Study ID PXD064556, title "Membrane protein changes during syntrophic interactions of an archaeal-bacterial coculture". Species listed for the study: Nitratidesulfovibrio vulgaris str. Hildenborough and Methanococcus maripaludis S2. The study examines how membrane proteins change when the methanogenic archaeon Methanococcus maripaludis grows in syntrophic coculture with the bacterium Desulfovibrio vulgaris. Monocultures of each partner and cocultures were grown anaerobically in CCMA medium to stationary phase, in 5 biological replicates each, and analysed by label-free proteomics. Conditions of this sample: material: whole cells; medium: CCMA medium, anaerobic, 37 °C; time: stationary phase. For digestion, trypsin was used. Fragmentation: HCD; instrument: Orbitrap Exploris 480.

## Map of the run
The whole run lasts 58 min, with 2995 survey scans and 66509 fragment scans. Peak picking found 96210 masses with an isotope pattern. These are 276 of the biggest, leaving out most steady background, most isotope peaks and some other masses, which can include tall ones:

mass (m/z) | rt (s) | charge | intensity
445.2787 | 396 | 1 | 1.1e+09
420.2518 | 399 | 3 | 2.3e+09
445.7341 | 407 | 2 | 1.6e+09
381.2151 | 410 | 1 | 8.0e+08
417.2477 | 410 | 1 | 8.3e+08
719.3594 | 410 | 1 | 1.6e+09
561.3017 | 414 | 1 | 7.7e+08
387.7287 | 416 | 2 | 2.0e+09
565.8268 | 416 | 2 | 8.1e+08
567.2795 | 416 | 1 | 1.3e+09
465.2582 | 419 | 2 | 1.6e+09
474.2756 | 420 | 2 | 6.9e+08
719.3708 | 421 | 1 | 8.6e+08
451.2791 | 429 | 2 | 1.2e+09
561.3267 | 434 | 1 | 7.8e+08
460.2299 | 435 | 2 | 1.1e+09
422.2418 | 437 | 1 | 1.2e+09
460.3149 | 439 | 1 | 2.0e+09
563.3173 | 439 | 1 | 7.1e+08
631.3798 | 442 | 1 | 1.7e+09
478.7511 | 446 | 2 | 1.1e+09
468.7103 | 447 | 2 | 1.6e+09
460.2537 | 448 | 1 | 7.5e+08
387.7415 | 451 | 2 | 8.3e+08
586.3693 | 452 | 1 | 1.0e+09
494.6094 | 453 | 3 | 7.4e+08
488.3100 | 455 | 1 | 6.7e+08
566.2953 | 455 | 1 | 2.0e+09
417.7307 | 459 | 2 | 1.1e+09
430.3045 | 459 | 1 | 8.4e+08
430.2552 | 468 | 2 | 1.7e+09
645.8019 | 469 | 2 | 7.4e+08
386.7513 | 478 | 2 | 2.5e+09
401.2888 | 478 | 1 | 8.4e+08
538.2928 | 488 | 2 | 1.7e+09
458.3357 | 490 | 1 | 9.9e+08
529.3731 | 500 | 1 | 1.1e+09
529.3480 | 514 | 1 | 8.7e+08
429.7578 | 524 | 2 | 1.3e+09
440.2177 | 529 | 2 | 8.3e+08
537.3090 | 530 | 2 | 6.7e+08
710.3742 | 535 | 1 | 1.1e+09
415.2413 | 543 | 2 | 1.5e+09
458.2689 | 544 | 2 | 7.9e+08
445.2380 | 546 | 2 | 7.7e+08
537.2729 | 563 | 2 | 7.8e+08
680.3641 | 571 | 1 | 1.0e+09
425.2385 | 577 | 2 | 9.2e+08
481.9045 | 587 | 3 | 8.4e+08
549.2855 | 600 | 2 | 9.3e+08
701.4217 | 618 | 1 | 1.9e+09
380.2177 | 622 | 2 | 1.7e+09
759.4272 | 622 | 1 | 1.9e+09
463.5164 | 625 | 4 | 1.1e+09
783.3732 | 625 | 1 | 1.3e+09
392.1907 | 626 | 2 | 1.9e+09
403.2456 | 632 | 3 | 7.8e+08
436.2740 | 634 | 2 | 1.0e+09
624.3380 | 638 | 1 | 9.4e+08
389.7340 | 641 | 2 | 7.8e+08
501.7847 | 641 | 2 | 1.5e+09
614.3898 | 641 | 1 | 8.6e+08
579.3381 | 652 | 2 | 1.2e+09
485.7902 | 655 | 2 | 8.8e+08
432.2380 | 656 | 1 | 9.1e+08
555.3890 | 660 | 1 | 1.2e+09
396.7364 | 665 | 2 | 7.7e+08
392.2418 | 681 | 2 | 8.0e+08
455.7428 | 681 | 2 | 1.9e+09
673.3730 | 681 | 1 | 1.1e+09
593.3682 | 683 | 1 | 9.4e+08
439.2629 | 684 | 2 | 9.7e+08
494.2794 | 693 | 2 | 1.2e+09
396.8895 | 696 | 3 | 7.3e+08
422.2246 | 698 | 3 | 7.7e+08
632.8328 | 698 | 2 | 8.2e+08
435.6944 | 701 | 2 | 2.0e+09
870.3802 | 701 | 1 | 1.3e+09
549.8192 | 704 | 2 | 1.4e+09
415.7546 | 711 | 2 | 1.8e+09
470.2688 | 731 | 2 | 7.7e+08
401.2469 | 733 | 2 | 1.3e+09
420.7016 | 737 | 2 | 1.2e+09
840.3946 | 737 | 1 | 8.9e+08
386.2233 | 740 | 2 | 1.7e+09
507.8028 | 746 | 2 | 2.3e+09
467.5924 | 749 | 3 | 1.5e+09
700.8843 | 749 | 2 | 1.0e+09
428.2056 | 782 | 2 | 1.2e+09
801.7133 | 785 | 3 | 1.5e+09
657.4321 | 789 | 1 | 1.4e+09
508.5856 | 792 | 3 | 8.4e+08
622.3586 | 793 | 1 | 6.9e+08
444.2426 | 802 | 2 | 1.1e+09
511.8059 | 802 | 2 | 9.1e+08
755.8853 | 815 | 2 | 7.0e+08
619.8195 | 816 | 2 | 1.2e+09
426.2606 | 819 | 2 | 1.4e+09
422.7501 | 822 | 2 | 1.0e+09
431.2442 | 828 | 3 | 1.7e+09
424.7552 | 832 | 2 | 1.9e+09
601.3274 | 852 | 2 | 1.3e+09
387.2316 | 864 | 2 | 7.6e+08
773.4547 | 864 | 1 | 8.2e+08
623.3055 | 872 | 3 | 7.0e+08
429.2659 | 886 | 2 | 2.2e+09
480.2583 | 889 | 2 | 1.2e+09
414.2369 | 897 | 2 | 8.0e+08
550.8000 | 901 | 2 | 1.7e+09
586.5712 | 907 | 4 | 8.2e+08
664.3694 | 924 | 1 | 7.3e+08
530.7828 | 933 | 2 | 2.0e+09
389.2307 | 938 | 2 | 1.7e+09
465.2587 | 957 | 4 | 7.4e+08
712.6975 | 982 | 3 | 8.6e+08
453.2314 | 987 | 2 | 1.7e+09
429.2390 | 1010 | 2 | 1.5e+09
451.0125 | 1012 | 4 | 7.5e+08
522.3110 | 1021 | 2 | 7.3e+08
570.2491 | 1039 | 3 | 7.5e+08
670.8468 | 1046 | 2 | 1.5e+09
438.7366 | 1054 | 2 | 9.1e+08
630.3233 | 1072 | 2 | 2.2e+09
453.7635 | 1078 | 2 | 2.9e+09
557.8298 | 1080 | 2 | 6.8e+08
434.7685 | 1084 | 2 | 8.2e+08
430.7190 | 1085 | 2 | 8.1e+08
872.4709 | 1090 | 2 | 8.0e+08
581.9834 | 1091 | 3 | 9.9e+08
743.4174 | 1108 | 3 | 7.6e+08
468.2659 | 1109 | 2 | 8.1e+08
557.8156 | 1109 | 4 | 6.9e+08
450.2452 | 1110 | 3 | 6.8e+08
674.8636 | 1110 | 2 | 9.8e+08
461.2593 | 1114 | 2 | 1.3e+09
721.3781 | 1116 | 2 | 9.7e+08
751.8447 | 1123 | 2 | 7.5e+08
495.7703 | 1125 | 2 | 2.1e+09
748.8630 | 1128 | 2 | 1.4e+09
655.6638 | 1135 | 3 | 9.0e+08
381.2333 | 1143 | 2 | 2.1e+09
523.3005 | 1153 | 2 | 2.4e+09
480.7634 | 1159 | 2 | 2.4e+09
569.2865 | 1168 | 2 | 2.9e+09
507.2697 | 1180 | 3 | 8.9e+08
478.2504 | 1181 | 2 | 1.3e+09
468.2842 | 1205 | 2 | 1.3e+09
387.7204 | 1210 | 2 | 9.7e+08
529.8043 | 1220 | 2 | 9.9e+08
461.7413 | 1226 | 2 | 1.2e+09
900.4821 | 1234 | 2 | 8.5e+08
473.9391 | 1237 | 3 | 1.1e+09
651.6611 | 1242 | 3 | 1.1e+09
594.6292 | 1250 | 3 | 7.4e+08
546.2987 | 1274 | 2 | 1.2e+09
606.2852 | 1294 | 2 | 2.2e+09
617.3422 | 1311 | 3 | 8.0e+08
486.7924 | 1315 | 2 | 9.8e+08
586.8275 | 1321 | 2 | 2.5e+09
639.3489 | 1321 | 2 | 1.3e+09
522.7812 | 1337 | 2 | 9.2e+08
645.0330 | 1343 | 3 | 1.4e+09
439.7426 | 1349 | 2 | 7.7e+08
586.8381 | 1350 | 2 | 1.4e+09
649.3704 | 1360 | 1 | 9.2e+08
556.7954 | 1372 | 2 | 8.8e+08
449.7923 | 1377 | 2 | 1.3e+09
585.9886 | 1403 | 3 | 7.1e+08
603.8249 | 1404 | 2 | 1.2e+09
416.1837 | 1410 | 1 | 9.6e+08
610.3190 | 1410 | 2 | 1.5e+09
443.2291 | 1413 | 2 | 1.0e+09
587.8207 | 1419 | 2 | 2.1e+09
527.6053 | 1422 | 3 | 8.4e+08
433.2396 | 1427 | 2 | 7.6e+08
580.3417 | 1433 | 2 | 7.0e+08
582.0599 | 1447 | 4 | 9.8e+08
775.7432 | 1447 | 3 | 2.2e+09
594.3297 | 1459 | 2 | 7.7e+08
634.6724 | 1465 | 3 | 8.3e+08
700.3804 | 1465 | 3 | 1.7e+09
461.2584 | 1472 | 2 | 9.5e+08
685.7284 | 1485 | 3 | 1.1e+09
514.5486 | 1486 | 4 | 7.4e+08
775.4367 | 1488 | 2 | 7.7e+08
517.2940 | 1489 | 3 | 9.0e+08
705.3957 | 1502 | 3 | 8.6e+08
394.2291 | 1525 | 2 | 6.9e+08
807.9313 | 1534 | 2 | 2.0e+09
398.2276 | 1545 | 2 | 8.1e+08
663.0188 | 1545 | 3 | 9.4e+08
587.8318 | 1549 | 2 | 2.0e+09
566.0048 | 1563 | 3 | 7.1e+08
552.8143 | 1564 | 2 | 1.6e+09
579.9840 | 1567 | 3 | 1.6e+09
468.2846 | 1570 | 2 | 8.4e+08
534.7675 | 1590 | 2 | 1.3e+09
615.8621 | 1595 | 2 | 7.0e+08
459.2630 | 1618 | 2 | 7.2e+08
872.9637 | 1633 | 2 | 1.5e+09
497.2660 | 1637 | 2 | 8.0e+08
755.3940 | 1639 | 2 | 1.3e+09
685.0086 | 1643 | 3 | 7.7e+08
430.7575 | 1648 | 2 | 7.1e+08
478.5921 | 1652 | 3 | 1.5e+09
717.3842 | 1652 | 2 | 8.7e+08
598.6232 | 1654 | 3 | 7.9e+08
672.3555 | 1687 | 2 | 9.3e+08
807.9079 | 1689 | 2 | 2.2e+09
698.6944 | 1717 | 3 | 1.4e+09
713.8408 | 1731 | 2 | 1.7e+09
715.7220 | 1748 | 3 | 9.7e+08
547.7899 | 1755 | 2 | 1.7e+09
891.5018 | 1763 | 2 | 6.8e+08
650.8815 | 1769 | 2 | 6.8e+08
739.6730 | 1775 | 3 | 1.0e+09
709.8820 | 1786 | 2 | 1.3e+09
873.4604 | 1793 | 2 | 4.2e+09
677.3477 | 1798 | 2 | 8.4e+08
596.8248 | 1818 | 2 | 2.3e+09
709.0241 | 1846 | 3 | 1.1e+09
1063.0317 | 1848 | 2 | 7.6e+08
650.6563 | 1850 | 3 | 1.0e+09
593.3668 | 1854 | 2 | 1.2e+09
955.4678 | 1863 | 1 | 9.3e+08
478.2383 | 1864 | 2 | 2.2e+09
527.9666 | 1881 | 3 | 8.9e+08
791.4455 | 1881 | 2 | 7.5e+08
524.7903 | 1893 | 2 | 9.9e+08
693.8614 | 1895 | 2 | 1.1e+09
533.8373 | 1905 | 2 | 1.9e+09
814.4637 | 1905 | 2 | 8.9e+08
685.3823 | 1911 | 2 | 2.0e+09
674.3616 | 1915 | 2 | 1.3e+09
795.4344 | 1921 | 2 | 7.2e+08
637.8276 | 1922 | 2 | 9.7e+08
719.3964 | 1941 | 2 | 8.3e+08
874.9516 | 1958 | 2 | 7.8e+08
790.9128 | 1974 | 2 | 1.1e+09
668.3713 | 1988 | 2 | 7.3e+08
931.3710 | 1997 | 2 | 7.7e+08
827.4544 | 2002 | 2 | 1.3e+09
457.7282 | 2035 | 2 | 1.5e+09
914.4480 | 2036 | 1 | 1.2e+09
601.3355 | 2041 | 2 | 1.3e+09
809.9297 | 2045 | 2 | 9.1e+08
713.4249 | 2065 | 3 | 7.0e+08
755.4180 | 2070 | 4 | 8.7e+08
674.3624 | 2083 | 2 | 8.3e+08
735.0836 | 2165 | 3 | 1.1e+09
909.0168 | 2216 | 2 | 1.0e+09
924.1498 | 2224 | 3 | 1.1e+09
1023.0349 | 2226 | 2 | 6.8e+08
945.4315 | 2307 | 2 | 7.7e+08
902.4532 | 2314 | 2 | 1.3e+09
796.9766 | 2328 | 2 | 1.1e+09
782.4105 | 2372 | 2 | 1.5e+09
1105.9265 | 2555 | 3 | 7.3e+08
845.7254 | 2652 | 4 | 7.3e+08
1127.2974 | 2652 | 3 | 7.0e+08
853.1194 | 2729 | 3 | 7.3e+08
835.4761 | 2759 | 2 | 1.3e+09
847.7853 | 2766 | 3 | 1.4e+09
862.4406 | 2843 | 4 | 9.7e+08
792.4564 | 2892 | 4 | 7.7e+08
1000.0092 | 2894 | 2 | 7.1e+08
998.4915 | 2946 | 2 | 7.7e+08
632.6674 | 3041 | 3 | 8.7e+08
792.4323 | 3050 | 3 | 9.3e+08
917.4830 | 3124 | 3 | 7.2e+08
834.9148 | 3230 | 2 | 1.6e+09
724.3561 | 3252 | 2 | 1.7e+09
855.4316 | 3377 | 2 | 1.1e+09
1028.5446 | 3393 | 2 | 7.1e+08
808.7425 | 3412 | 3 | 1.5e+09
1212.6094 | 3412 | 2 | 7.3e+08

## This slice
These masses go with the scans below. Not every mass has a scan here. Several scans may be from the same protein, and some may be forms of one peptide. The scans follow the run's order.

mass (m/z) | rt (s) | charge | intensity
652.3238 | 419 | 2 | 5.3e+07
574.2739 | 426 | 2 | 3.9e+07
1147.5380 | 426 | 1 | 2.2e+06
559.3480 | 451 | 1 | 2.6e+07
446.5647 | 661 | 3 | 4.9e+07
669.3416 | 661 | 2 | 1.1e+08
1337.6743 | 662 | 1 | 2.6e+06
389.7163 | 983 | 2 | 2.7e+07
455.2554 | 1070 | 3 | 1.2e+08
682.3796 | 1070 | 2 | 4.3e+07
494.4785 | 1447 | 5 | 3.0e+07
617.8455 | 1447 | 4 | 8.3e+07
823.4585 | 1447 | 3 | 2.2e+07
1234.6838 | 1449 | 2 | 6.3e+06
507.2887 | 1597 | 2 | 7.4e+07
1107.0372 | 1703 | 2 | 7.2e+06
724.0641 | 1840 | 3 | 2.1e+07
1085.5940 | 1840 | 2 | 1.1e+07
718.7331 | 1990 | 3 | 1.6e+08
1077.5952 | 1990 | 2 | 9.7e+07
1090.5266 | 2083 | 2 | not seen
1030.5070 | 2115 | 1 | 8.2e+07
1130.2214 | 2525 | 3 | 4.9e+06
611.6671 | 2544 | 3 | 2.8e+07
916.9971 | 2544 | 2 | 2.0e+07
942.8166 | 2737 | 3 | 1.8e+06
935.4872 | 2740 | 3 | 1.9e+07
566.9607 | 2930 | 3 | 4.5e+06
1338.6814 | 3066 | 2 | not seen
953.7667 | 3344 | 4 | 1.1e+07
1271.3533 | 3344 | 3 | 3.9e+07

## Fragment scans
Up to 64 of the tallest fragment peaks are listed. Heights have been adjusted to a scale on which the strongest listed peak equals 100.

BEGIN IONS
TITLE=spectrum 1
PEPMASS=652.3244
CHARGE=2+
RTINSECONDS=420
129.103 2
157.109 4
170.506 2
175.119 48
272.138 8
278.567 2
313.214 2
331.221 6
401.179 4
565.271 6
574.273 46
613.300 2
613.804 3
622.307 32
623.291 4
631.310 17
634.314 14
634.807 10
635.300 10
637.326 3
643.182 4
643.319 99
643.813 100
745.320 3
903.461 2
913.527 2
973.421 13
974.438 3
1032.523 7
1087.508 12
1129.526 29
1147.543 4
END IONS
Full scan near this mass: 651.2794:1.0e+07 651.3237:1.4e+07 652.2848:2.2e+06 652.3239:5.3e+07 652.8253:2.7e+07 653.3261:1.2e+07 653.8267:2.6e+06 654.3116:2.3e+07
Matched peaks:
175.12	y1
331.22	y2
903.46	y8
1032.52	y9
1147.54	y10
574.27	y10++
272.14	b2
401.18	b3
745.32	b7
973.42	b9
1129.53	b10
565.27	b10++
157.11	y1-H2O
643.32	p-H2O++
643.81	p-NH3++
Possible peptides:
1) RDEASGEVERR (99%)

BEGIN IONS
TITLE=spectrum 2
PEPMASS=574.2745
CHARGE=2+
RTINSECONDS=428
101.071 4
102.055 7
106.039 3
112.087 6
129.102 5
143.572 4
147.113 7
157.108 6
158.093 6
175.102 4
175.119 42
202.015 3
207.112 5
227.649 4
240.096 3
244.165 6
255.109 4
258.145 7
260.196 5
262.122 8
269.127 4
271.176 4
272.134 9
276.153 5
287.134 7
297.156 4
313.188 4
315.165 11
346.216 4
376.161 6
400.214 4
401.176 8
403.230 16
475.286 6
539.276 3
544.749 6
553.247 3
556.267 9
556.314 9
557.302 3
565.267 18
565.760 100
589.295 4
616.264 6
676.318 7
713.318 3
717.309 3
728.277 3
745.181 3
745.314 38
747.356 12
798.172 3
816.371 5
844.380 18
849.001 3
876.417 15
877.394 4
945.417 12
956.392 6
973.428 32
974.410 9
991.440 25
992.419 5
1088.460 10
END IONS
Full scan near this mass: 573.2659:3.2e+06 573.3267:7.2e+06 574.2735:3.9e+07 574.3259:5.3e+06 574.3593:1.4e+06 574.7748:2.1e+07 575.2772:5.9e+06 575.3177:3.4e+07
Compared with scan 1, the neutral mass is about 156.10 Da lighter. The peaks in common include that scan's b2, b3, b7, b9 and y1. Moved by the same mass: that scan's y8 to 747.36 (y7 here), y9 to 876.42 (y8 here), y10 to 991.44 (y9 here).
Matched peaks:
175.12	y1
403.23	y3
589.30	y5
676.32	y6
747.36	y7
876.42	y8
991.44	y9
272.13	b2
401.18	b3
616.26	b6
745.31	b7
844.38	b8
973.43	b9
157.11	y1-H2O
158.09	y1-NH3
287.13	y2-NH3
974.41	y9-NH3
255.11	b2-NH3
728.28	b7-NH3
956.39	b9-NH3
565.27	p-H2O++
565.76	p-NH3++
102.06	E immonium
112.09	R-NH3 immonium
Possible peptides:
1) RDEASGEVER (99%)

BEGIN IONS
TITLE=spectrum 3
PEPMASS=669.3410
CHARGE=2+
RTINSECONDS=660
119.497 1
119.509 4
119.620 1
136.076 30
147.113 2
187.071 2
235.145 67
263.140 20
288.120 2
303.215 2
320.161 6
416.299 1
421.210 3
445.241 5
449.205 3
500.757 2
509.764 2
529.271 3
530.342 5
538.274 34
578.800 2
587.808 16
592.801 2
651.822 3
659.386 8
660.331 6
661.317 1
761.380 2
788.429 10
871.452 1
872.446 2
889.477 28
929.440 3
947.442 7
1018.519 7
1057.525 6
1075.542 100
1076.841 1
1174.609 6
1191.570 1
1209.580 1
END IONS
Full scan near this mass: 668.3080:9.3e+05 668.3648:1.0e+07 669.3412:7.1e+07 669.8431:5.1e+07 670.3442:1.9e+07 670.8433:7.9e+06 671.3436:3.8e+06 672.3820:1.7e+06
Matched peaks:
147.11	y1
303.22	y2
416.30	y3
530.34	y4
659.39	y5
788.43	y6
889.48	y7
445.24	y7++
1018.52	y8
509.76	y8++
1075.54	y9
538.27	y9++
1174.61	y10
587.81	y10++
263.14	b2
320.16	b3
449.21	b4
1191.57	b10
872.45	y7-NH3
500.76	y8-H2O++
1057.53	y9-H2O
529.27	y9-H2O++
578.80	y10-H2O++
235.15	a2
421.21	a4
660.33	p-H2O++
187.07	internal GE
288.12	internal GET
136.08	Y immonium
Possible peptides:
1) YVGETEENLRK (99%)

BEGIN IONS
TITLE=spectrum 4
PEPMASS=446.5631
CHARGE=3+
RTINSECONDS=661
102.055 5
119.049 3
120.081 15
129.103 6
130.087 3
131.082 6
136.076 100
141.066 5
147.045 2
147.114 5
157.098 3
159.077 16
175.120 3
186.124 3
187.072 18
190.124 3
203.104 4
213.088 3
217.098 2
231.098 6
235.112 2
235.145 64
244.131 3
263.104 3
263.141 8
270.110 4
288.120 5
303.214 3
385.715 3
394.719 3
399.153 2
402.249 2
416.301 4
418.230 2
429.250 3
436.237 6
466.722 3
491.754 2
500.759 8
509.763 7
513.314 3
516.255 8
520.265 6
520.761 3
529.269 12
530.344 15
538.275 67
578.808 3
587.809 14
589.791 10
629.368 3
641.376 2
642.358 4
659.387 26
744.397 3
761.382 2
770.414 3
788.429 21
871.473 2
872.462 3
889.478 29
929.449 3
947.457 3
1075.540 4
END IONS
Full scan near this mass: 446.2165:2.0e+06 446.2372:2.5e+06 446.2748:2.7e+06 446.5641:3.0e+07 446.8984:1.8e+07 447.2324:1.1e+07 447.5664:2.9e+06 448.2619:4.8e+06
The same neutral mass as scan 3, in a different charge state and at about the same time. The peaks in common include scan 3's y4, y5, y6, y7, y8++, y9, y9++ and y10++.
Matched peaks:
147.11	y1
303.21	y2
416.30	y3
530.34	y4
659.39	y5
788.43	y6
394.72	y6++
889.48	y7
509.76	y8++
1075.54	y9
538.28	y9++
587.81	y10++
263.14	b2
129.10	y1-H2O
130.09	y1-NH3
513.31	y4-NH3
641.38	y5-H2O
642.36	y5-NH3
770.41	y6-H2O
385.72	y6-H2O++
871.47	y7-H2O
436.24	y7-H2O++
500.76	y8-H2O++
529.27	y9-H2O++
578.81	y10-H2O++
235.15	a2
157.10	internal VG
159.08	internal GE-CO
187.07	internal GE
203.10	internal ET-CO
213.09	internal ET-H2O
231.10	internal ET
270.11	internal GET-H2O
288.12	internal GET
102.06	E immonium
136.08	Y immonium
Possible peptides:
1) YVGETEENLRK (99%)

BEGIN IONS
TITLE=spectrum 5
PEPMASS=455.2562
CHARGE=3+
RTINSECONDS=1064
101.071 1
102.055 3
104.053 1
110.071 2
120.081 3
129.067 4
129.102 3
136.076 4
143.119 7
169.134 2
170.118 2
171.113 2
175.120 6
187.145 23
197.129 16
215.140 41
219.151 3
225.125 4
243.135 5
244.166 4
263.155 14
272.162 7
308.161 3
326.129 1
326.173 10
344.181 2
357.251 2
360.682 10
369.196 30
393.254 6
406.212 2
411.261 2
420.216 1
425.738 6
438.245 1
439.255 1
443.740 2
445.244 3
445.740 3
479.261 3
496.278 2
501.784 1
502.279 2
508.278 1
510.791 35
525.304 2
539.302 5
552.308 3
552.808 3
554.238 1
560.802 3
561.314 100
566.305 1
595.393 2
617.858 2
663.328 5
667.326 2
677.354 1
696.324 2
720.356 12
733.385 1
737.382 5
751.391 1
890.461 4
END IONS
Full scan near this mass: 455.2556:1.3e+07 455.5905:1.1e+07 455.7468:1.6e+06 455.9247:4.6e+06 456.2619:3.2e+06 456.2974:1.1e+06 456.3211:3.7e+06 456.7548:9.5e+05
Matched peaks:
175.12	y1
525.30	y4
263.16	y4++
737.38	y6
425.74	y7++
510.79	y9++
561.31	y10++
617.86	y11++
243.14	b2
344.18	b3
508.28	y4-NH3
720.36	y6-NH3
360.68	y6-NH3++
890.46	y8-NH3
445.24	y8-H2O++
445.74	y8-NH3++
501.78	y9-H2O++
502.28	y9-NH3++
552.31	y10-H2O++
225.13	b2-H2O
326.17	b3-H2O
439.26	b4-H2O
496.28	b5-H2O
102.06	a1
215.14	a2
143.12	internal IG-CO
171.11	internal IG
272.16	internal TIG
110.07	H immonium
552.81	y10-H2O++ isotope
Possible peptides:
1) EITIGIPDRHGR (98%)

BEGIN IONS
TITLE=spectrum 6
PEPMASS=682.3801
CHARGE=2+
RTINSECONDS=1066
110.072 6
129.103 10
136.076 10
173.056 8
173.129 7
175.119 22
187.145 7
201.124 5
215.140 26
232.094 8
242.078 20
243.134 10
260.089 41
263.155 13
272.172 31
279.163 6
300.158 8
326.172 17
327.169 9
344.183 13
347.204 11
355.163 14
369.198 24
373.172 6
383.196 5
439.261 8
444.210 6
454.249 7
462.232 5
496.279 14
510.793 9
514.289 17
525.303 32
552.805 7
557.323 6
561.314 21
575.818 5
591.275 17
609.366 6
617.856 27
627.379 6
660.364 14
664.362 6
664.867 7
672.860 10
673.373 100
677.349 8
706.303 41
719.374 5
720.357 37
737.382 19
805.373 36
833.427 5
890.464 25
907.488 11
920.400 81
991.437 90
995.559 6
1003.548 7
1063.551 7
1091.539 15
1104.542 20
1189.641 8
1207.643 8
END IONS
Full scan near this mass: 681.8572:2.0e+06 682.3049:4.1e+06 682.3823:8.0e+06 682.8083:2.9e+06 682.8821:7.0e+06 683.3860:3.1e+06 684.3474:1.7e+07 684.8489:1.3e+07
Same neutral mass as scan 5, at another charge and at about the same time. Recurring here: that scan's b2, b3, y1, y4, y6, y9++, y10++ and y11++.
Matched peaks:
175.12	y1
369.20	y3
525.30	y4
737.38	y6
907.49	y8
454.25	y8++
510.79	y9++
561.31	y10++
617.86	y11++
243.13	b2
344.18	b3
514.29	b5
627.38	b6
995.56	b9
1189.64	b11
719.37	y6-H2O
720.36	y6-NH3
890.46	y8-NH3
1003.55	y9-NH3
552.81	y10-NH3++
326.17	b3-H2O
439.26	b4-H2O
496.28	b5-H2O
609.37	b6-H2O
215.14	a2
673.37	p-H2O++
383.20	internal GIPD
110.07	H immonium
Possible peptides:
1) EITIGIPDRHGR (99%)
Likely co-fragmented peptide: DGSLADVDEDTAR (2+, m/z 682.31): b2 173.06, b3 260.09, y3 347.20, b4 373.17, b5 444.21, y4 462.23, y5 591.28, y6 706.30, y7 805.37, y8 920.40, y9 991.44

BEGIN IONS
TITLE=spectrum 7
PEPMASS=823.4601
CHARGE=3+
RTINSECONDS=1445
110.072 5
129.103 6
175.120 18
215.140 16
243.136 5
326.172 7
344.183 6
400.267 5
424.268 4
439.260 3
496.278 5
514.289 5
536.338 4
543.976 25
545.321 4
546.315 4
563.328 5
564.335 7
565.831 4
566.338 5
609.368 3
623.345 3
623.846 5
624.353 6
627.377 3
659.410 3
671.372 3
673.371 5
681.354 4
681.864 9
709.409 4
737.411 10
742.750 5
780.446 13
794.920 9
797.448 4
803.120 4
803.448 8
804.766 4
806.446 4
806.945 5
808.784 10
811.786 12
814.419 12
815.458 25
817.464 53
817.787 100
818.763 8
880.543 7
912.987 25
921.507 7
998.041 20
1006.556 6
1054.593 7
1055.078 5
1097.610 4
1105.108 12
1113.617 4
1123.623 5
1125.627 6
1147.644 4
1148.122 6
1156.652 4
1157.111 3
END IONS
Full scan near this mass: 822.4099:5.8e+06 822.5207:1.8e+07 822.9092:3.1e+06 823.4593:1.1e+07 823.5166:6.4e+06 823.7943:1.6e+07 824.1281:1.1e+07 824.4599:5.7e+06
Against scan 5, this peptide measures about 1104.61 Da heavier. Shared peaks include that scan's b2, b3 and y1. Shifted by that mass, divided by the ion's charge: scan 5's y4++ to 815.46 (y13++ here), y10++ to 1113.62 (y19++ here).
Matched peaks:
175.12	y1
880.54	y7
1123.62	y9
737.41	y12++
815.46	y13++
921.51	y15++
1006.56	y17++
1113.62	y19++
742.75	y19+++
780.45	y20+++
243.14	b2
344.18	b3
514.29	b5
627.38	b6
673.37	b12++
794.92	b14++
1147.64	b20++
806.45	y13-H2O++
806.95	y13-NH3++
912.99	y15-NH3++
998.04	y17-NH3++
1054.59	y18-NH3++
1105.11	y19-NH3++
326.17	b3-H2O
439.26	b4-H2O
496.28	b5-H2O
609.37	b6-H2O
215.14	a2
817.46	p-H2O+++
817.79	p-NH3+++
110.07	H immonium
Possible peptides:
1) EITIGIPDRHGRNEILQIHTR (99%)

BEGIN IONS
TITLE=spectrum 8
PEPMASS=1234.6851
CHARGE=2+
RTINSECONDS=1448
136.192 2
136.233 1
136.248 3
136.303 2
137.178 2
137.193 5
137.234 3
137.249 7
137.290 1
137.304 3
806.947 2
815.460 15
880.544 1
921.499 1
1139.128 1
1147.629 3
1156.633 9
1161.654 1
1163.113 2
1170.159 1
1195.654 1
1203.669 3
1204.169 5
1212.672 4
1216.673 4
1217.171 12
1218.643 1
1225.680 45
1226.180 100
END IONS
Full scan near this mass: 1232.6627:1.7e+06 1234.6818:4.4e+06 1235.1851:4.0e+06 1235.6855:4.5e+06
The same neutral mass as scan 7, in a different charge state and at about the same time. Recurring here: scan 7's b20++, y7, y13++ and y15++.
Matched peaks:
880.54	y7
815.46	y13++
921.50	y15++
1170.16	y20++
1147.63	b20++
806.95	y13-NH3++
1161.65	y20-NH3++
1225.68	p-H2O++
1226.18	p-NH3++
Possible peptides:
1) EITIGIPDRHGRNEILQIHTR (90%)

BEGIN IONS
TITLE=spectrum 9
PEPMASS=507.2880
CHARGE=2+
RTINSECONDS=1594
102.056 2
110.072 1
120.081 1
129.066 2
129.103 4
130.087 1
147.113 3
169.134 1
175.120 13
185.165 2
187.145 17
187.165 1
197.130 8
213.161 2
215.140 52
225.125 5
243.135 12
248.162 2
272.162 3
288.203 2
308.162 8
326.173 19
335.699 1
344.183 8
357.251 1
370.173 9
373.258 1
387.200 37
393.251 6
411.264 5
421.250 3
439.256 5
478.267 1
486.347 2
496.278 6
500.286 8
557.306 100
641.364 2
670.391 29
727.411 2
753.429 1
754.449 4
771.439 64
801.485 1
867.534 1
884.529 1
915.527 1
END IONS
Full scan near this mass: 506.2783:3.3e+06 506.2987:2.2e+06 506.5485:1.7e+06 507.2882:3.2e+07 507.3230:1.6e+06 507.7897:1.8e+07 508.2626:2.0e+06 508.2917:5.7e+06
Matched peaks:
175.12	y1
387.20	y3
500.29	y4
557.31	y5
670.39	y6
335.70	y6++
771.44	y7
884.53	y8
243.14	b2
344.18	b3
370.17	y3-NH3
753.43	y7-H2O
225.13	b2-H2O
326.17	b3-H2O
439.26	b4-H2O
496.28	b5-H2O
102.06	a1
215.14	a2
272.16	internal TIG
Possible peptides:
1) EITIGIPDR (50%)
2) ELTIGIPDR (50%)

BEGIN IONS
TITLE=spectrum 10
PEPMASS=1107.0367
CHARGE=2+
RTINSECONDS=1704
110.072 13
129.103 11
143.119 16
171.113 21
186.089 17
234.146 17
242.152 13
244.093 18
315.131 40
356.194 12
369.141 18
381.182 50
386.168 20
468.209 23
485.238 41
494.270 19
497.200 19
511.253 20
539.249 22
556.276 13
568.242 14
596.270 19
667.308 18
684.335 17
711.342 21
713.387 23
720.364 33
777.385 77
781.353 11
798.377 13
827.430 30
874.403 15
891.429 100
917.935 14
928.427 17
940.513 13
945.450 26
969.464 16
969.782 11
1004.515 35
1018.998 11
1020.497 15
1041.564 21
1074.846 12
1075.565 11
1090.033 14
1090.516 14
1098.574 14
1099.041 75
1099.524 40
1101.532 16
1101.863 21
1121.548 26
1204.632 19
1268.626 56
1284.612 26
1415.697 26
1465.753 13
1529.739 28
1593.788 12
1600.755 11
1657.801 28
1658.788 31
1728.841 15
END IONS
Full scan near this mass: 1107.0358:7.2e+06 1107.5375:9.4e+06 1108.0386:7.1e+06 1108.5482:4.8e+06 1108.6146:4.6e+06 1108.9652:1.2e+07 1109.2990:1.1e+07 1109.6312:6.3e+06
Matched peaks:
234.15	y2
381.18	y3
494.27	y4
720.36	y6
777.39	y7
891.43	y8
1004.52	y9
1268.63	y11
1415.70	y12
1529.74	y13
1657.80	y15
1728.84	y16
171.11	b2
242.15	b3
356.19	b4
485.24	b5
556.28	b6
684.34	b8
798.38	b9
945.45	b10
129.10	y1-H2O
713.39	y7-CH4SO
827.43	y8-CH4SO
874.40	y8-NH3
940.51	y9-CH4SO
1041.56	y10-CH4SO
1204.63	y11-CH4SO
468.21	b5-NH3
539.25	b6-NH3
596.27	b7-NH3
667.31	b8-NH3
781.35	b9-NH3
928.43	b10-NH3
143.12	a2
186.09	internal AN
244.09	internal NE
315.13	internal ANE
386.17	internal ANEA
Possible peptides:
1) AVANEAGANFYTINGPEIM[+15.9949]SK (50%)
2) AVANEAGANFYTINGPELM[+15.9949]SK (50%)

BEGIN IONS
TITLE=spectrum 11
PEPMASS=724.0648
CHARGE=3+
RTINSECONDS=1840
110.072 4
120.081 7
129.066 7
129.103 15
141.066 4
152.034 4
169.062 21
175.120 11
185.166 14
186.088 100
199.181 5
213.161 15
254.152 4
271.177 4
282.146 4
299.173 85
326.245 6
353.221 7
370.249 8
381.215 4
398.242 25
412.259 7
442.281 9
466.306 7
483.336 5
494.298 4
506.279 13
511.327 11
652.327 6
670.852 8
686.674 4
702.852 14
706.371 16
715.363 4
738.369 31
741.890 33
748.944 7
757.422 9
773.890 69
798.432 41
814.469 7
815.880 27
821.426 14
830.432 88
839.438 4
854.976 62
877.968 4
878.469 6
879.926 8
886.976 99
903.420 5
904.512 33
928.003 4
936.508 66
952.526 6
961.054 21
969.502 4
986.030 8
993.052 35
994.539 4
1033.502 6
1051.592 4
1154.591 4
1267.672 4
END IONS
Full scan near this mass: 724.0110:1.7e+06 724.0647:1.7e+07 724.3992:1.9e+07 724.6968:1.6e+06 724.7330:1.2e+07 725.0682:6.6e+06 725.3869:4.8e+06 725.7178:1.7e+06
Matched peaks:
175.12	y1
506.28	y4
821.43	y7
1033.50	y9
652.33	y11++
702.85	y12++
738.37	y13++
773.89	y14++
830.43	y15++
886.98	y16++
936.51	y17++
993.05	y18++
186.09	b2
299.17	b3
398.24	b4
511.33	b5
442.28	y4-CH4SO
757.42	y7-CH4SO
969.50	y9-CH4SO
670.85	y12-CH4SO++
706.37	y13-CH4SO++
741.89	y14-CH4SO++
798.43	y15-CH4SO++
854.98	y16-CH4SO++
877.97	y16-H2O++
878.47	y16-NH3++
904.51	y17-CH4SO++
928.00	y17-NH3++
961.05	y18-CH4SO++
169.06	b2-NH3
282.15	b3-NH3
381.22	b4-NH3
494.30	b5-NH3
271.18	a3
370.25	a4
185.17	internal LV-CO
213.16	internal LV
326.25	internal LVI
Possible peptides:
1) GQLVILAATNRPDSIDM[+15.9949]ALR (99%)

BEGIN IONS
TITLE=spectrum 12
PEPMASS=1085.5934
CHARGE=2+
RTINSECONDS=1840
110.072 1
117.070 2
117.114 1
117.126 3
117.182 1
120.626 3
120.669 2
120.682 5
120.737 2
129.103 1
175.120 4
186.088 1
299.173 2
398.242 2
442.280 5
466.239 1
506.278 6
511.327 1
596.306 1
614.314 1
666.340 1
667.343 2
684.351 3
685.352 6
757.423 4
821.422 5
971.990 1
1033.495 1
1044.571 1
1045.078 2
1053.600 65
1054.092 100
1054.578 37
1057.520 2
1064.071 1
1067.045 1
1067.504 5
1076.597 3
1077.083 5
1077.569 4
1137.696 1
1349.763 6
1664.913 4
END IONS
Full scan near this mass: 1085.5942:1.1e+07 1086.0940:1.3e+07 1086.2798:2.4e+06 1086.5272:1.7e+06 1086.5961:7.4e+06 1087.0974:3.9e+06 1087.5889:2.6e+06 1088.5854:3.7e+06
Same neutral mass as scan 11, at another charge and at about the same time. Shared peaks include scan 11's b2, b3, b4, b5, y1, y4, y7 and y9.
Matched peaks:
175.12	y1
506.28	y4
821.42	y7
1033.50	y9
186.09	b2
299.17	b3
398.24	b4
511.33	b5
1349.76	b13
1664.91	b16
442.28	y4-CH4SO
757.42	y7-CH4SO
1053.60	p-CH4SO++
1076.60	p-H2O++
1077.08	p-NH3++
Possible peptides:
1) GQLVILAATNRPDSIDM[+15.9949]ALR (90%)

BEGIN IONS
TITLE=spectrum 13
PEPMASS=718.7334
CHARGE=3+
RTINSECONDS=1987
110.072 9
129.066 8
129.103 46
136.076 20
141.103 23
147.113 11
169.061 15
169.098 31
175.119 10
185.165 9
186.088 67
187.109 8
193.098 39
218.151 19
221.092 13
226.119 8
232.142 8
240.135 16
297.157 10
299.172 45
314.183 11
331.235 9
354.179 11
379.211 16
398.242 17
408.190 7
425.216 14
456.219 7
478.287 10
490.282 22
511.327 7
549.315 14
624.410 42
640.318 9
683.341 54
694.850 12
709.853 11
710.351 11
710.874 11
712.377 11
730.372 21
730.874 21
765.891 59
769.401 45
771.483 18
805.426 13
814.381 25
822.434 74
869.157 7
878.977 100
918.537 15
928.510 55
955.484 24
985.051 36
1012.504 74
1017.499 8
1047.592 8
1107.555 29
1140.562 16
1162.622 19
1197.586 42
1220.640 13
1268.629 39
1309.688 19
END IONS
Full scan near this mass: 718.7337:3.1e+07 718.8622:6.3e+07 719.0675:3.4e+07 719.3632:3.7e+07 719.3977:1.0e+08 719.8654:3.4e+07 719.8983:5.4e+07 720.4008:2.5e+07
Compared with scan 12, this peptide measures about 15.99 Da lighter. Shared peaks include that scan's b2, b3, b4, b5 and y1. Shifted by that mass: scan 12's y4 to 490.28, y7 to 805.43, y9 to 1017.50.
Matched peaks:
175.12	y1
490.28	y4
805.43	y7
1017.50	y9
694.85	y12++
730.37	y13++
765.89	y14++
822.43	y15++
878.98	y16++
928.51	y17++
985.05	y18++
186.09	b2
299.17	b3
398.24	b4
511.33	b5
624.41	b6
169.06	b2-NH3
456.22	internal RPDS
730.87	y13++ isotope
Possible peptides:
1) GQLVILAATNRPDSIDMALR (99%)
Likely co-fragmented peptide: APAGQGWGYAVFGR (2+, m/z 718.86): b2 169.10, y2 232.14, b3 240.14, b4 297.16, y3 379.21, b5 425.22, y5 549.32, y6 712.38, y7 769.40, y8 955.48, y9 1012.50, y10 1140.56, y11 1197.59, y12 1268.63

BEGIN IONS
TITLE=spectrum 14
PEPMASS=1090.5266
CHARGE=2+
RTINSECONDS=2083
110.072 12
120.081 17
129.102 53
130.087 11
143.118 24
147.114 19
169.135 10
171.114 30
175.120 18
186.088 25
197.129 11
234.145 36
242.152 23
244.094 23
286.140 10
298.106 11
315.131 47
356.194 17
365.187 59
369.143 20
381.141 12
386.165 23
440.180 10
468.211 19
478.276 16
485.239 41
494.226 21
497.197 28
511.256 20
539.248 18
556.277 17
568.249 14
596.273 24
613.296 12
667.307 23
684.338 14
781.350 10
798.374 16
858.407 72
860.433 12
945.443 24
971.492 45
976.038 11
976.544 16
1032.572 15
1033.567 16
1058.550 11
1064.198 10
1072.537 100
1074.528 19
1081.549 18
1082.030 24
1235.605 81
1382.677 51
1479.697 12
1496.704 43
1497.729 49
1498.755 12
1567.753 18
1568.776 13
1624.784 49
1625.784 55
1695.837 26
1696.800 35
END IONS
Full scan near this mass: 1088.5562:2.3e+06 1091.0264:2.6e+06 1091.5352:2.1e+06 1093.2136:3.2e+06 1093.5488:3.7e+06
Matched peaks:
147.11	y1
234.15	y2
365.19	y3
478.28	y4
858.41	y8
971.49	y9
1072.54	y10
1235.61	y11
1382.68	y12
1496.70	y13
1567.75	y14
1624.78	y15
1695.84	y16
171.11	b2
242.15	b3
356.19	b4
485.24	b5
556.28	b6
613.30	b7
684.34	b8
798.37	b9
945.44	b10
129.10	y1-H2O
130.09	y1-NH3
1479.70	y13-NH3
468.21	b5-NH3
539.25	b6-NH3
596.27	b7-NH3
667.31	b8-NH3
781.35	b9-NH3
143.12	a2
1082.03	p-NH3++
186.09	internal AN
244.09	internal NE
315.13	internal ANE
381.14	internal N[-17.0265]GPE
120.08	F immonium
1625.78	y15 isotope
Possible peptides:
1) AVANEAGANFYTIN[-17.0265]GPEIMSK (35%)
2) AVANEAGANFYTIN[-17.0265]GPELMSK (35%)

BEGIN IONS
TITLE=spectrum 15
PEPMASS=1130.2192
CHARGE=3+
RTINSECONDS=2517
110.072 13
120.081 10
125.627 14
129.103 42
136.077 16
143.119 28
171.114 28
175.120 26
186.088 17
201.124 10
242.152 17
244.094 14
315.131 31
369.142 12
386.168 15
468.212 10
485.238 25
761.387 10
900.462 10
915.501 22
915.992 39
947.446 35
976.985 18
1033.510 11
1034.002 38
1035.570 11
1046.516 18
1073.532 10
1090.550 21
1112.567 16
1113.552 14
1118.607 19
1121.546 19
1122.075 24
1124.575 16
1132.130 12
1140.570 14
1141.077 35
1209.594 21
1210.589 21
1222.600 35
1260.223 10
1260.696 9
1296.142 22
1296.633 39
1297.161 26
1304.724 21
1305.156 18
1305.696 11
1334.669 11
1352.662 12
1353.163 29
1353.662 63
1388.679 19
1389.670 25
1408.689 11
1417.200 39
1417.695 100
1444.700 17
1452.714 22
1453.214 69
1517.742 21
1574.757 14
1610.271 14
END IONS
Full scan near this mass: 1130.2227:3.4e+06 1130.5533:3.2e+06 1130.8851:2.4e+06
Matched peaks:
175.12	y1
761.39	y6
947.45	y8
1046.52	y9
1209.59	y10
1034.00	y18++
1090.55	y19++
1141.08	y20++
1222.60	y21++
1296.14	y22++
1353.16	y23++
1388.68	y24++
1417.20	y25++
1452.71	y26++
171.11	b2
242.15	b3
485.24	b5
1408.69	y25-NH3++
468.21	b5-NH3
1574.76	b16-NH3
143.12	a2
120.08	F immonium
136.08	Y immonium
1210.59	y10 isotope
1296.63	y22++ isotope
1353.66	y23++ isotope
1417.70	y25++ isotope
1453.21	y26++ isotope
Possible peptides:
1) AVANEAGANFYTIN[+0.9840]GPEIMSKYVGETEENLR (25%)
2) AVANEAGANFYTIN[+0.9840]GPELMSKYVGETEENLR (25%)

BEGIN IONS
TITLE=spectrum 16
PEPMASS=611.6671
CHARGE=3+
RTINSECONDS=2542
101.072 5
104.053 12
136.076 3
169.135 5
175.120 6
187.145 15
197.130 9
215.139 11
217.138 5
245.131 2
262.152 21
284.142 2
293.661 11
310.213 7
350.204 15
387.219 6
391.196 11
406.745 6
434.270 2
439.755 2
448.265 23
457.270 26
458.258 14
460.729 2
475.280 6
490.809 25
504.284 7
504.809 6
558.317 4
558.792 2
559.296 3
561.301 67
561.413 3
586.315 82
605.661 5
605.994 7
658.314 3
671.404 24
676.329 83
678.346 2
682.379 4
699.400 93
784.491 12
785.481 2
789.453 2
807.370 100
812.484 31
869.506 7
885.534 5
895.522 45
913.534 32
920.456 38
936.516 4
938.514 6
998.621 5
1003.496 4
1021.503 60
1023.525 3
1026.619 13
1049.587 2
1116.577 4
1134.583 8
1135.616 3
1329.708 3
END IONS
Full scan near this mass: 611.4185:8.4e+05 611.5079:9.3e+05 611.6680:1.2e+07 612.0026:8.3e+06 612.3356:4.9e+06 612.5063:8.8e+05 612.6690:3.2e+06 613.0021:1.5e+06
Matched peaks:
175.12	y1
262.15	y2
391.20	y3
504.28	y4
561.30	y5
676.33	y6
807.37	y7
920.46	y8
460.73	y8++
1021.50	y9
1134.58	y10
387.22	b3
458.26	b4
586.32	b5
293.66	b5++
699.40	b6
350.20	b6++
812.48	b7
406.75	b7++
913.53	b8
457.27	b8++
1026.62	b9
1329.71	b12
658.31	y6-H2O
1003.50	y9-H2O
1116.58	y10-H2O
558.79	y10-H2O++
682.38	b6-NH3
895.52	b8-H2O
448.27	b8-H2O++
504.81	b9-H2O++
558.32	a5
671.40	a6
784.49	a7
885.53	a8
998.62	a9
605.66	p-H2O+++
605.99	p-NH3+++
187.15	internal LT-CO
197.13	internal LT-H2O
215.14	internal LT
217.14	internal LM-CO
245.13	internal LM
101.07	Q immonium
104.05	M immonium
559.30	y10-H2O++ isotope
Possible peptides:
1) RMVAQLLTLMDGLESR (99%)

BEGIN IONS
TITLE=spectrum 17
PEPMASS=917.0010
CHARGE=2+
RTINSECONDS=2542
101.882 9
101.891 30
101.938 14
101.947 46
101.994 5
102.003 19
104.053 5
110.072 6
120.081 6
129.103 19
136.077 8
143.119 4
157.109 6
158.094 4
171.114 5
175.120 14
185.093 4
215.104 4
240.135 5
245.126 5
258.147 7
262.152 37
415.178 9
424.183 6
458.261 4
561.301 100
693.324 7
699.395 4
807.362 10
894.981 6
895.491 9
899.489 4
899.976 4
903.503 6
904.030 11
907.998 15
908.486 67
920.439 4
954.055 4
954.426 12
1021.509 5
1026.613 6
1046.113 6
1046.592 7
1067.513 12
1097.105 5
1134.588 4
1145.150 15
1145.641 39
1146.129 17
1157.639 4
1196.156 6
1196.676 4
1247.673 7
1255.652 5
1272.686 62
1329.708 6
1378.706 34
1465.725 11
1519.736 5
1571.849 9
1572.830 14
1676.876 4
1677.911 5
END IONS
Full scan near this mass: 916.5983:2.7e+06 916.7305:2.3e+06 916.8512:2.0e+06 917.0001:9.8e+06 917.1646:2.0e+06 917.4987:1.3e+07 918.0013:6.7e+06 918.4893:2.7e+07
Same neutral mass as scan 16, at another charge and at about the same time. Recurring here: that scan's b12, y1, y2, y5, y7, y8, y9 and y10.
Matched peaks:
175.12	y1
262.15	y2
561.30	y5
807.36	y7
920.44	y8
1021.51	y9
1134.59	y10
1247.67	y11
1676.88	y15
458.26	b4
699.40	b6
1026.61	b9
1157.64	b10
1272.69	b11
1329.71	b12
1571.85	b14
157.11	y1-H2O
158.09	y1-NH3
245.13	y2-NH3
1255.65	b11-NH3
908.00	p-H2O++
908.49	p-NH3++
143.12	internal VA-CO
171.11	internal VA
104.05	M immonium
Possible peptides:
1) RMVAQLLTLMDGLESR (99%)

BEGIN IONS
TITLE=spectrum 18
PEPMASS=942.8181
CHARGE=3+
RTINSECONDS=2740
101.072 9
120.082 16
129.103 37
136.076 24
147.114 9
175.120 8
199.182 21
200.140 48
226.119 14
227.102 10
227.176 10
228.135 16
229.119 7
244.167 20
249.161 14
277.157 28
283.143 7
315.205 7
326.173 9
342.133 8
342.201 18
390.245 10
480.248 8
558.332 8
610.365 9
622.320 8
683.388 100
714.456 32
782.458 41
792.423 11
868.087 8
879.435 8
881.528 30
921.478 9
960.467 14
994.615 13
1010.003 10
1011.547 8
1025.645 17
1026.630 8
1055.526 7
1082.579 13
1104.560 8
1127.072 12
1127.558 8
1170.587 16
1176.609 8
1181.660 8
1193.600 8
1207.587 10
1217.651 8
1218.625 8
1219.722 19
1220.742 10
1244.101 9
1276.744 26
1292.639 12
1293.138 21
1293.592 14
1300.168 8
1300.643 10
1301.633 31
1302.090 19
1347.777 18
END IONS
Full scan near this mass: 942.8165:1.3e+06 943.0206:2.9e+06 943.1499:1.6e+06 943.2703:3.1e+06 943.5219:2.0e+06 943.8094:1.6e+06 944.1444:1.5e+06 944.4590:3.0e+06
Matched peaks:
147.11	y1
244.17	y2
315.21	y3
1217.65	y11
1293.14	y23++
129.10	y1-H2O
120.08	F immonium
Possible peptides:
1) KIFEEAEENSPSIIFIDEIDAVAPK plus a sodium ion in place of a proton (+21.982 Da), site not determined (40%)

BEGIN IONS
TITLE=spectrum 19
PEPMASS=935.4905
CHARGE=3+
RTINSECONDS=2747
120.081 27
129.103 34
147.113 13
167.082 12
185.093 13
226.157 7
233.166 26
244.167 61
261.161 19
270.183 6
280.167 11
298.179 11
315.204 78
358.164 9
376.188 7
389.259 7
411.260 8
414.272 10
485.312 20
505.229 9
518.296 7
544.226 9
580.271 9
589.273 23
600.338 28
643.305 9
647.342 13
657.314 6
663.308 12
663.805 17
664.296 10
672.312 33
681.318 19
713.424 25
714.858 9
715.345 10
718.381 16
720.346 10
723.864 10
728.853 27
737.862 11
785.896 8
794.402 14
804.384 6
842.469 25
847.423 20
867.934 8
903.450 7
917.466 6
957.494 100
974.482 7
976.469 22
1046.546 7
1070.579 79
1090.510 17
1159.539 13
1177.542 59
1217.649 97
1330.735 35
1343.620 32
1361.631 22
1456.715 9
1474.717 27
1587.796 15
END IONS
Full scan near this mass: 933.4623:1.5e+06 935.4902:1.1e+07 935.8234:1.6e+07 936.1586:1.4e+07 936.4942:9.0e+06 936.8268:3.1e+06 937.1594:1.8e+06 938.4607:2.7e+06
Matched peaks:
147.11	y1
244.17	y2
315.20	y3
414.27	y4
485.31	y5
600.34	y6
713.42	y7
842.47	y8
957.49	y9
1070.58	y10
1217.65	y11
1330.74	y12
389.26	b3
518.30	b4
647.34	b5
718.38	b6
847.42	b7
976.47	b8
1090.51	b9
1177.54	b10
589.27	b10++
1361.63	b12
681.32	b12++
1474.72	b13
737.86	b13++
1587.80	b14
794.40	b14++
867.93	b15++
129.10	y1-H2O
226.16	y2-H2O
298.18	y3-NH3
1159.54	b10-H2O
580.27	b10-H2O++
1343.62	b12-H2O
672.31	b12-H2O++
1456.72	b13-H2O
728.85	b13-H2O++
785.90	b14-NH3++
167.08	internal SP-H2O
185.09	internal SP
233.17	internal IF-CO
261.16	internal IF
358.16	internal IDE
376.19	internal FID
411.26	internal PSII
505.23	internal FIDE
120.08	F immonium
Possible peptides:
1) KIFEEAEENSPSIIFIDEIDAVAPK (99%)

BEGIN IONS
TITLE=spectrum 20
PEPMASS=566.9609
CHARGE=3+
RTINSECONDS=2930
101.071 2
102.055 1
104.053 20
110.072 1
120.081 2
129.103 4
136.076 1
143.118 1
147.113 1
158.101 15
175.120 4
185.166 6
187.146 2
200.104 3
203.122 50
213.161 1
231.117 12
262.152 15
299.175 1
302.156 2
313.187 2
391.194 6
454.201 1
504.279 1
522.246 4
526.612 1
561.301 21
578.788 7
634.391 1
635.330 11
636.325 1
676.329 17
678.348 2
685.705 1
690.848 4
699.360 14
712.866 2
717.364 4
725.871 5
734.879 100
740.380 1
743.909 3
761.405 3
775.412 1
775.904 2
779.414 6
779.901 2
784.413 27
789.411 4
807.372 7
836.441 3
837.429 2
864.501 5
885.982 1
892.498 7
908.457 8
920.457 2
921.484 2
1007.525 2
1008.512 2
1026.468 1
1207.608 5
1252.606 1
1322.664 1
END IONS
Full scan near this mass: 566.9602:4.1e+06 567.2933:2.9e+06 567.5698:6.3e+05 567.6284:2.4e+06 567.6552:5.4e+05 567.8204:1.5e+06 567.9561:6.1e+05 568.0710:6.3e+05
Matched peaks: no ion series assigned
Possible peptides: no peptide assigned

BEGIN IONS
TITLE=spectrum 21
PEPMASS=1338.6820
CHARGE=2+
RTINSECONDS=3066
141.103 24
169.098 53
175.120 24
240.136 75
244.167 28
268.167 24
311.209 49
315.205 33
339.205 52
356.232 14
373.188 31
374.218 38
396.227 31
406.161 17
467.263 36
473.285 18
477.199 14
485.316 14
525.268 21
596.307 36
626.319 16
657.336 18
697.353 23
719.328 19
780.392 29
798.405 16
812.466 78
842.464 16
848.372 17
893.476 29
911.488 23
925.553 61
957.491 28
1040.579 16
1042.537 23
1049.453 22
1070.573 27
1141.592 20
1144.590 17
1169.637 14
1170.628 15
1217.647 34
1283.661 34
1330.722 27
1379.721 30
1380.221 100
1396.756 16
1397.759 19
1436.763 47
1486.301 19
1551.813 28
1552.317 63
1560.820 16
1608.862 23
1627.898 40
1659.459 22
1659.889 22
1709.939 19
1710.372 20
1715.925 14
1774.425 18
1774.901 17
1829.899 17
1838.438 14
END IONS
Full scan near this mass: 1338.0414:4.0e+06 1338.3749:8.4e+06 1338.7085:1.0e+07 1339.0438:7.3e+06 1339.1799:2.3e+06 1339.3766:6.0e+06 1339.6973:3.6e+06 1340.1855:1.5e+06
Compared with scan 19, this peptide measures about 128.10 Da lighter. Shared peaks include that scan's y2, y3, y5, y8, y9, y10, y11 and y12. Moved by the same mass: scan 19's b7 to 719.33 (b6 here), b8 to 848.37 (b7 here), b10 to 1049.45 (b9 here).
Matched peaks:
244.17	y2
315.21	y3
485.32	y5
842.46	y8
957.49	y9
1070.57	y10
1217.65	y11
1330.72	y12
1627.90	y15
719.33	b6
848.37	b7
1049.45	b9
Possible peptides:
1) IFEEAEENSPSIIFIDEIDAVAPK (90%)

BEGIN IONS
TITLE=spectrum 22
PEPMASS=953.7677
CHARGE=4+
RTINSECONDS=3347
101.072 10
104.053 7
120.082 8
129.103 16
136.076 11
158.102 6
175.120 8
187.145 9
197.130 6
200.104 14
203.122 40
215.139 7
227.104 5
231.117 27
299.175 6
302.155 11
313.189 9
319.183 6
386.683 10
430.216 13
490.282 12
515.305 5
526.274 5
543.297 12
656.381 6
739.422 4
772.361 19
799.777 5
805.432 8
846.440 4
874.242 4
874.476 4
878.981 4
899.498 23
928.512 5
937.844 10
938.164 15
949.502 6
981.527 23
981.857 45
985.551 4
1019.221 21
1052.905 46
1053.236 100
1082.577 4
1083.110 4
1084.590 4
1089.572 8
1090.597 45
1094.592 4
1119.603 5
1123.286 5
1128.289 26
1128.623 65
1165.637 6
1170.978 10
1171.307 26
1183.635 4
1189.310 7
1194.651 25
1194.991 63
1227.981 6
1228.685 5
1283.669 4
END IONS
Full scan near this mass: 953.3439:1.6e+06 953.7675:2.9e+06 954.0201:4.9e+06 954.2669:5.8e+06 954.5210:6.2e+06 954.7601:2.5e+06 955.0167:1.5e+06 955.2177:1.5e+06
Against scan 13, this peptide measures about 1657.86 Da heavier. Shared peaks include that scan's y1, y4, y7, y16++ and y17++.
Matched peaks:
175.12	y1
490.28	y4
805.43	y7
878.98	y16++
928.51	y17++
799.78	y22+++
899.50	y25+++
937.84	y26+++
981.53	y27+++
1019.22	y28+++
1052.91	y29+++
1090.60	y30+++
1128.29	y31+++
1170.98	y32+++
1194.65	y33+++
231.12	b2
302.16	b3
430.22	b4
543.30	b5
656.38	b6
526.27	b5-NH3
739.42	b7-H2O
203.12	a2
515.31	a5
949.50	p-NH3++++
187.15	internal LT-CO
197.13	internal LT-H2O
200.10	internal AQ
215.14	internal LT
299.18	internal VAQ
313.19	internal AQL
101.07	Q immonium
104.05	M immonium
981.86	y27+++ isotope
1053.24	y29+++ isotope
1128.62	y31+++ isotope
1171.31	y32+++ isotope
1194.99	y33+++ isotope
Possible peptides:
1) MVAQLLTLMDGLESRGQLVILAATNRPDSIDMALR (90%)

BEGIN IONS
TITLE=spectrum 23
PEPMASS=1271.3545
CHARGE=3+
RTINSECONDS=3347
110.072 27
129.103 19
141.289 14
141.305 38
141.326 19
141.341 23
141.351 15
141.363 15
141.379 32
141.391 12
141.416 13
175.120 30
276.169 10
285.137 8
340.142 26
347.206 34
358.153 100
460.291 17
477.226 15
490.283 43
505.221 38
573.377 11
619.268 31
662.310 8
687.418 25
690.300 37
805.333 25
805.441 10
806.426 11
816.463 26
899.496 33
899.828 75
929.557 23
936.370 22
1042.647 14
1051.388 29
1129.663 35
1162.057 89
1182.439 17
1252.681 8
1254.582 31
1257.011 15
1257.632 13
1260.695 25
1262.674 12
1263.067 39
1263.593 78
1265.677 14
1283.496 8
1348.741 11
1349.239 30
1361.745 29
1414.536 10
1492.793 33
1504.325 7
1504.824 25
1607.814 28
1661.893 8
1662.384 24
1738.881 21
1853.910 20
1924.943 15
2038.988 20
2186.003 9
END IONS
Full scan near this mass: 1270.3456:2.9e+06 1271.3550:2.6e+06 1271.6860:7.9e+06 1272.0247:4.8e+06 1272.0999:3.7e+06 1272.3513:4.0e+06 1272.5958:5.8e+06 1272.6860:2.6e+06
Same neutral mass as scan 22, at another charge and at about the same time. Recurring here: that scan's y1, y4 and y7.
Matched peaks:
175.12	y1
490.28	y4
805.44	y7
1348.74	y25++
1504.33	b28++
1661.89	b31++
1265.68	p-NH3+++
1349.24	y25++ isotope
1504.82	b28++ isotope
1662.38	b31++ isotope
Possible peptides:
1) MVAQLLTLMDGLESRGQLVILAATNRPDSIDMALR (60%)
Likely co-fragmented peptide: GYHFNADMDMTMSLLENLIATR (2+, m/z 1272.10): y2 276.17, y3 347.21, b3 358.15, y4 460.29, b4 505.22, y5 573.38, b5 619.27, y6 687.42, b6 690.30, b7 805.33, y7 816.46, b8 936.37, y10 1129.66, b10 1182.44, b11 1283.50, b12 1414.54, y13 1492.79, y17 1924.94, y18 2038.99

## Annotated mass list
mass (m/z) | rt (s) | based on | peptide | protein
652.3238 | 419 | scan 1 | RDEASGEVERR | CDC48 cell division cycle protein family member (Q6M0U2)
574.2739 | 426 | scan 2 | RDEASGEVER | CDC48 cell division cycle protein family member (Q6M0U2)
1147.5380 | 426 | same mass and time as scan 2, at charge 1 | RDEASGEVER | CDC48 cell division cycle protein family member (Q6M0U2)
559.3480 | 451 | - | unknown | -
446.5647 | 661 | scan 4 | YVGETEENLRK | CDC48 cell division cycle protein family member (Q6M0U2)
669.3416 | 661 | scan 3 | YVGETEENLRK | CDC48 cell division cycle protein family member (Q6M0U2)
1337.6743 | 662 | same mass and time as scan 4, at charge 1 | YVGETEENLRK | CDC48 cell division cycle protein family member (Q6M0U2)
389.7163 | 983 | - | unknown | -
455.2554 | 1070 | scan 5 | EITIGIPDRHGR | CDC48 cell division cycle protein family member (Q6M0U2)
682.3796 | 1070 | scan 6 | EITIGIPDRHGR | CDC48 cell division cycle protein family member (Q6M0U2)
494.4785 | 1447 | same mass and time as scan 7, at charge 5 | EITIGIPDRHGRNEILQIHTR | CDC48 cell division cycle protein family member (Q6M0U2)
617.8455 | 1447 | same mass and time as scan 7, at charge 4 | EITIGIPDRHGRNEILQIHTR | CDC48 cell division cycle protein family member (Q6M0U2)
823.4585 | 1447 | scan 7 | EITIGIPDRHGRNEILQIHTR | CDC48 cell division cycle protein family member (Q6M0U2)
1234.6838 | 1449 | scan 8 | EITIGIPDRHGRNEILQIHTR | CDC48 cell division cycle protein family member (Q6M0U2)
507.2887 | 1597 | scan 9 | EITIGIPDR (I or L uncertain) | CDC48 cell division cycle protein family member (Q6M0U2)
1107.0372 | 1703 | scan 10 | AVANEAGANFYTINGPEIM[+15.9949]SK (I or L uncertain) | CDC48 cell division cycle protein family member (Q6M0U2)
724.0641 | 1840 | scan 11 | GQLVILAATNRPDSIDM[+15.9949]ALR | CDC48 cell division cycle protein family member (Q6M0U2)
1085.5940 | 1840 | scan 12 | GQLVILAATNRPDSIDM[+15.9949]ALR | CDC48 cell division cycle protein family member (Q6M0U2)
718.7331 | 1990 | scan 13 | GQLVILAATNRPDSIDMALR | CDC48 cell division cycle protein family member (Q6M0U2)
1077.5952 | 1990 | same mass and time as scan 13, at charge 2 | GQLVILAATNRPDSIDMALR | CDC48 cell division cycle protein family member (Q6M0U2)
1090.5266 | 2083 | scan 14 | AVANEAGANFYTIN[-17.0265]GPEIMSK (only a guess) | CDC48 cell division cycle protein family member (Q6M0U2), if the peptide is right
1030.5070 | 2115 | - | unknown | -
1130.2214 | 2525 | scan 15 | AVANEAGANFYTIN[+0.9840]GPEIMSKYVGETEENLR (only a guess) | CDC48 cell division cycle protein family member (Q6M0U2), if the peptide is right
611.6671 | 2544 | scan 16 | RMVAQLLTLMDGLESR | CDC48 cell division cycle protein family member (Q6M0U2)
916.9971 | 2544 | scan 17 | RMVAQLLTLMDGLESR | CDC48 cell division cycle protein family member (Q6M0U2)
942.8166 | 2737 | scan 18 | KIFEEAEENSPSIIFIDEIDAVAPK and a sodium ion in place of a proton (+21.982 Da), position not fixed by the fragments (only a guess) | CDC48 cell division cycle protein family member (Q6M0U2), if the peptide is right
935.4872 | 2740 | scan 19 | KIFEEAEENSPSIIFIDEIDAVAPK | CDC48 cell division cycle protein family member (Q6M0U2)
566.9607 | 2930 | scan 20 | unknown | -
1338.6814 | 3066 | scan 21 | IFEEAEENSPSIIFIDEIDAVAPK | CDC48 cell division cycle protein family member (Q6M0U2)
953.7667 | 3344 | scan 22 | MVAQLLTLMDGLESRGQLVILAATNRPDSIDMALR | CDC48 cell division cycle protein family member (Q6M0U2)
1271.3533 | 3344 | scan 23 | MVAQLLTLMDGLESRGQLVILAATNRPDSIDMALR (uncertain) | CDC48 cell division cycle protein family member (Q6M0U2), if the peptide is right

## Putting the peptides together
- Scans 1, 2, 3, 4, 5, 6, 7, 8, 9, 10, 11, 12, 13, 16, 17, 19, 21 and 22: 12 peptides of CDC48 cell division cycle protein family member (MMP0176, Q6M0U2, Methanococcus maripaludis). These scans cover residues 230-331 and 339-359 of its 788 residues. Scans 14, 15, 18 and 23 may belong here too.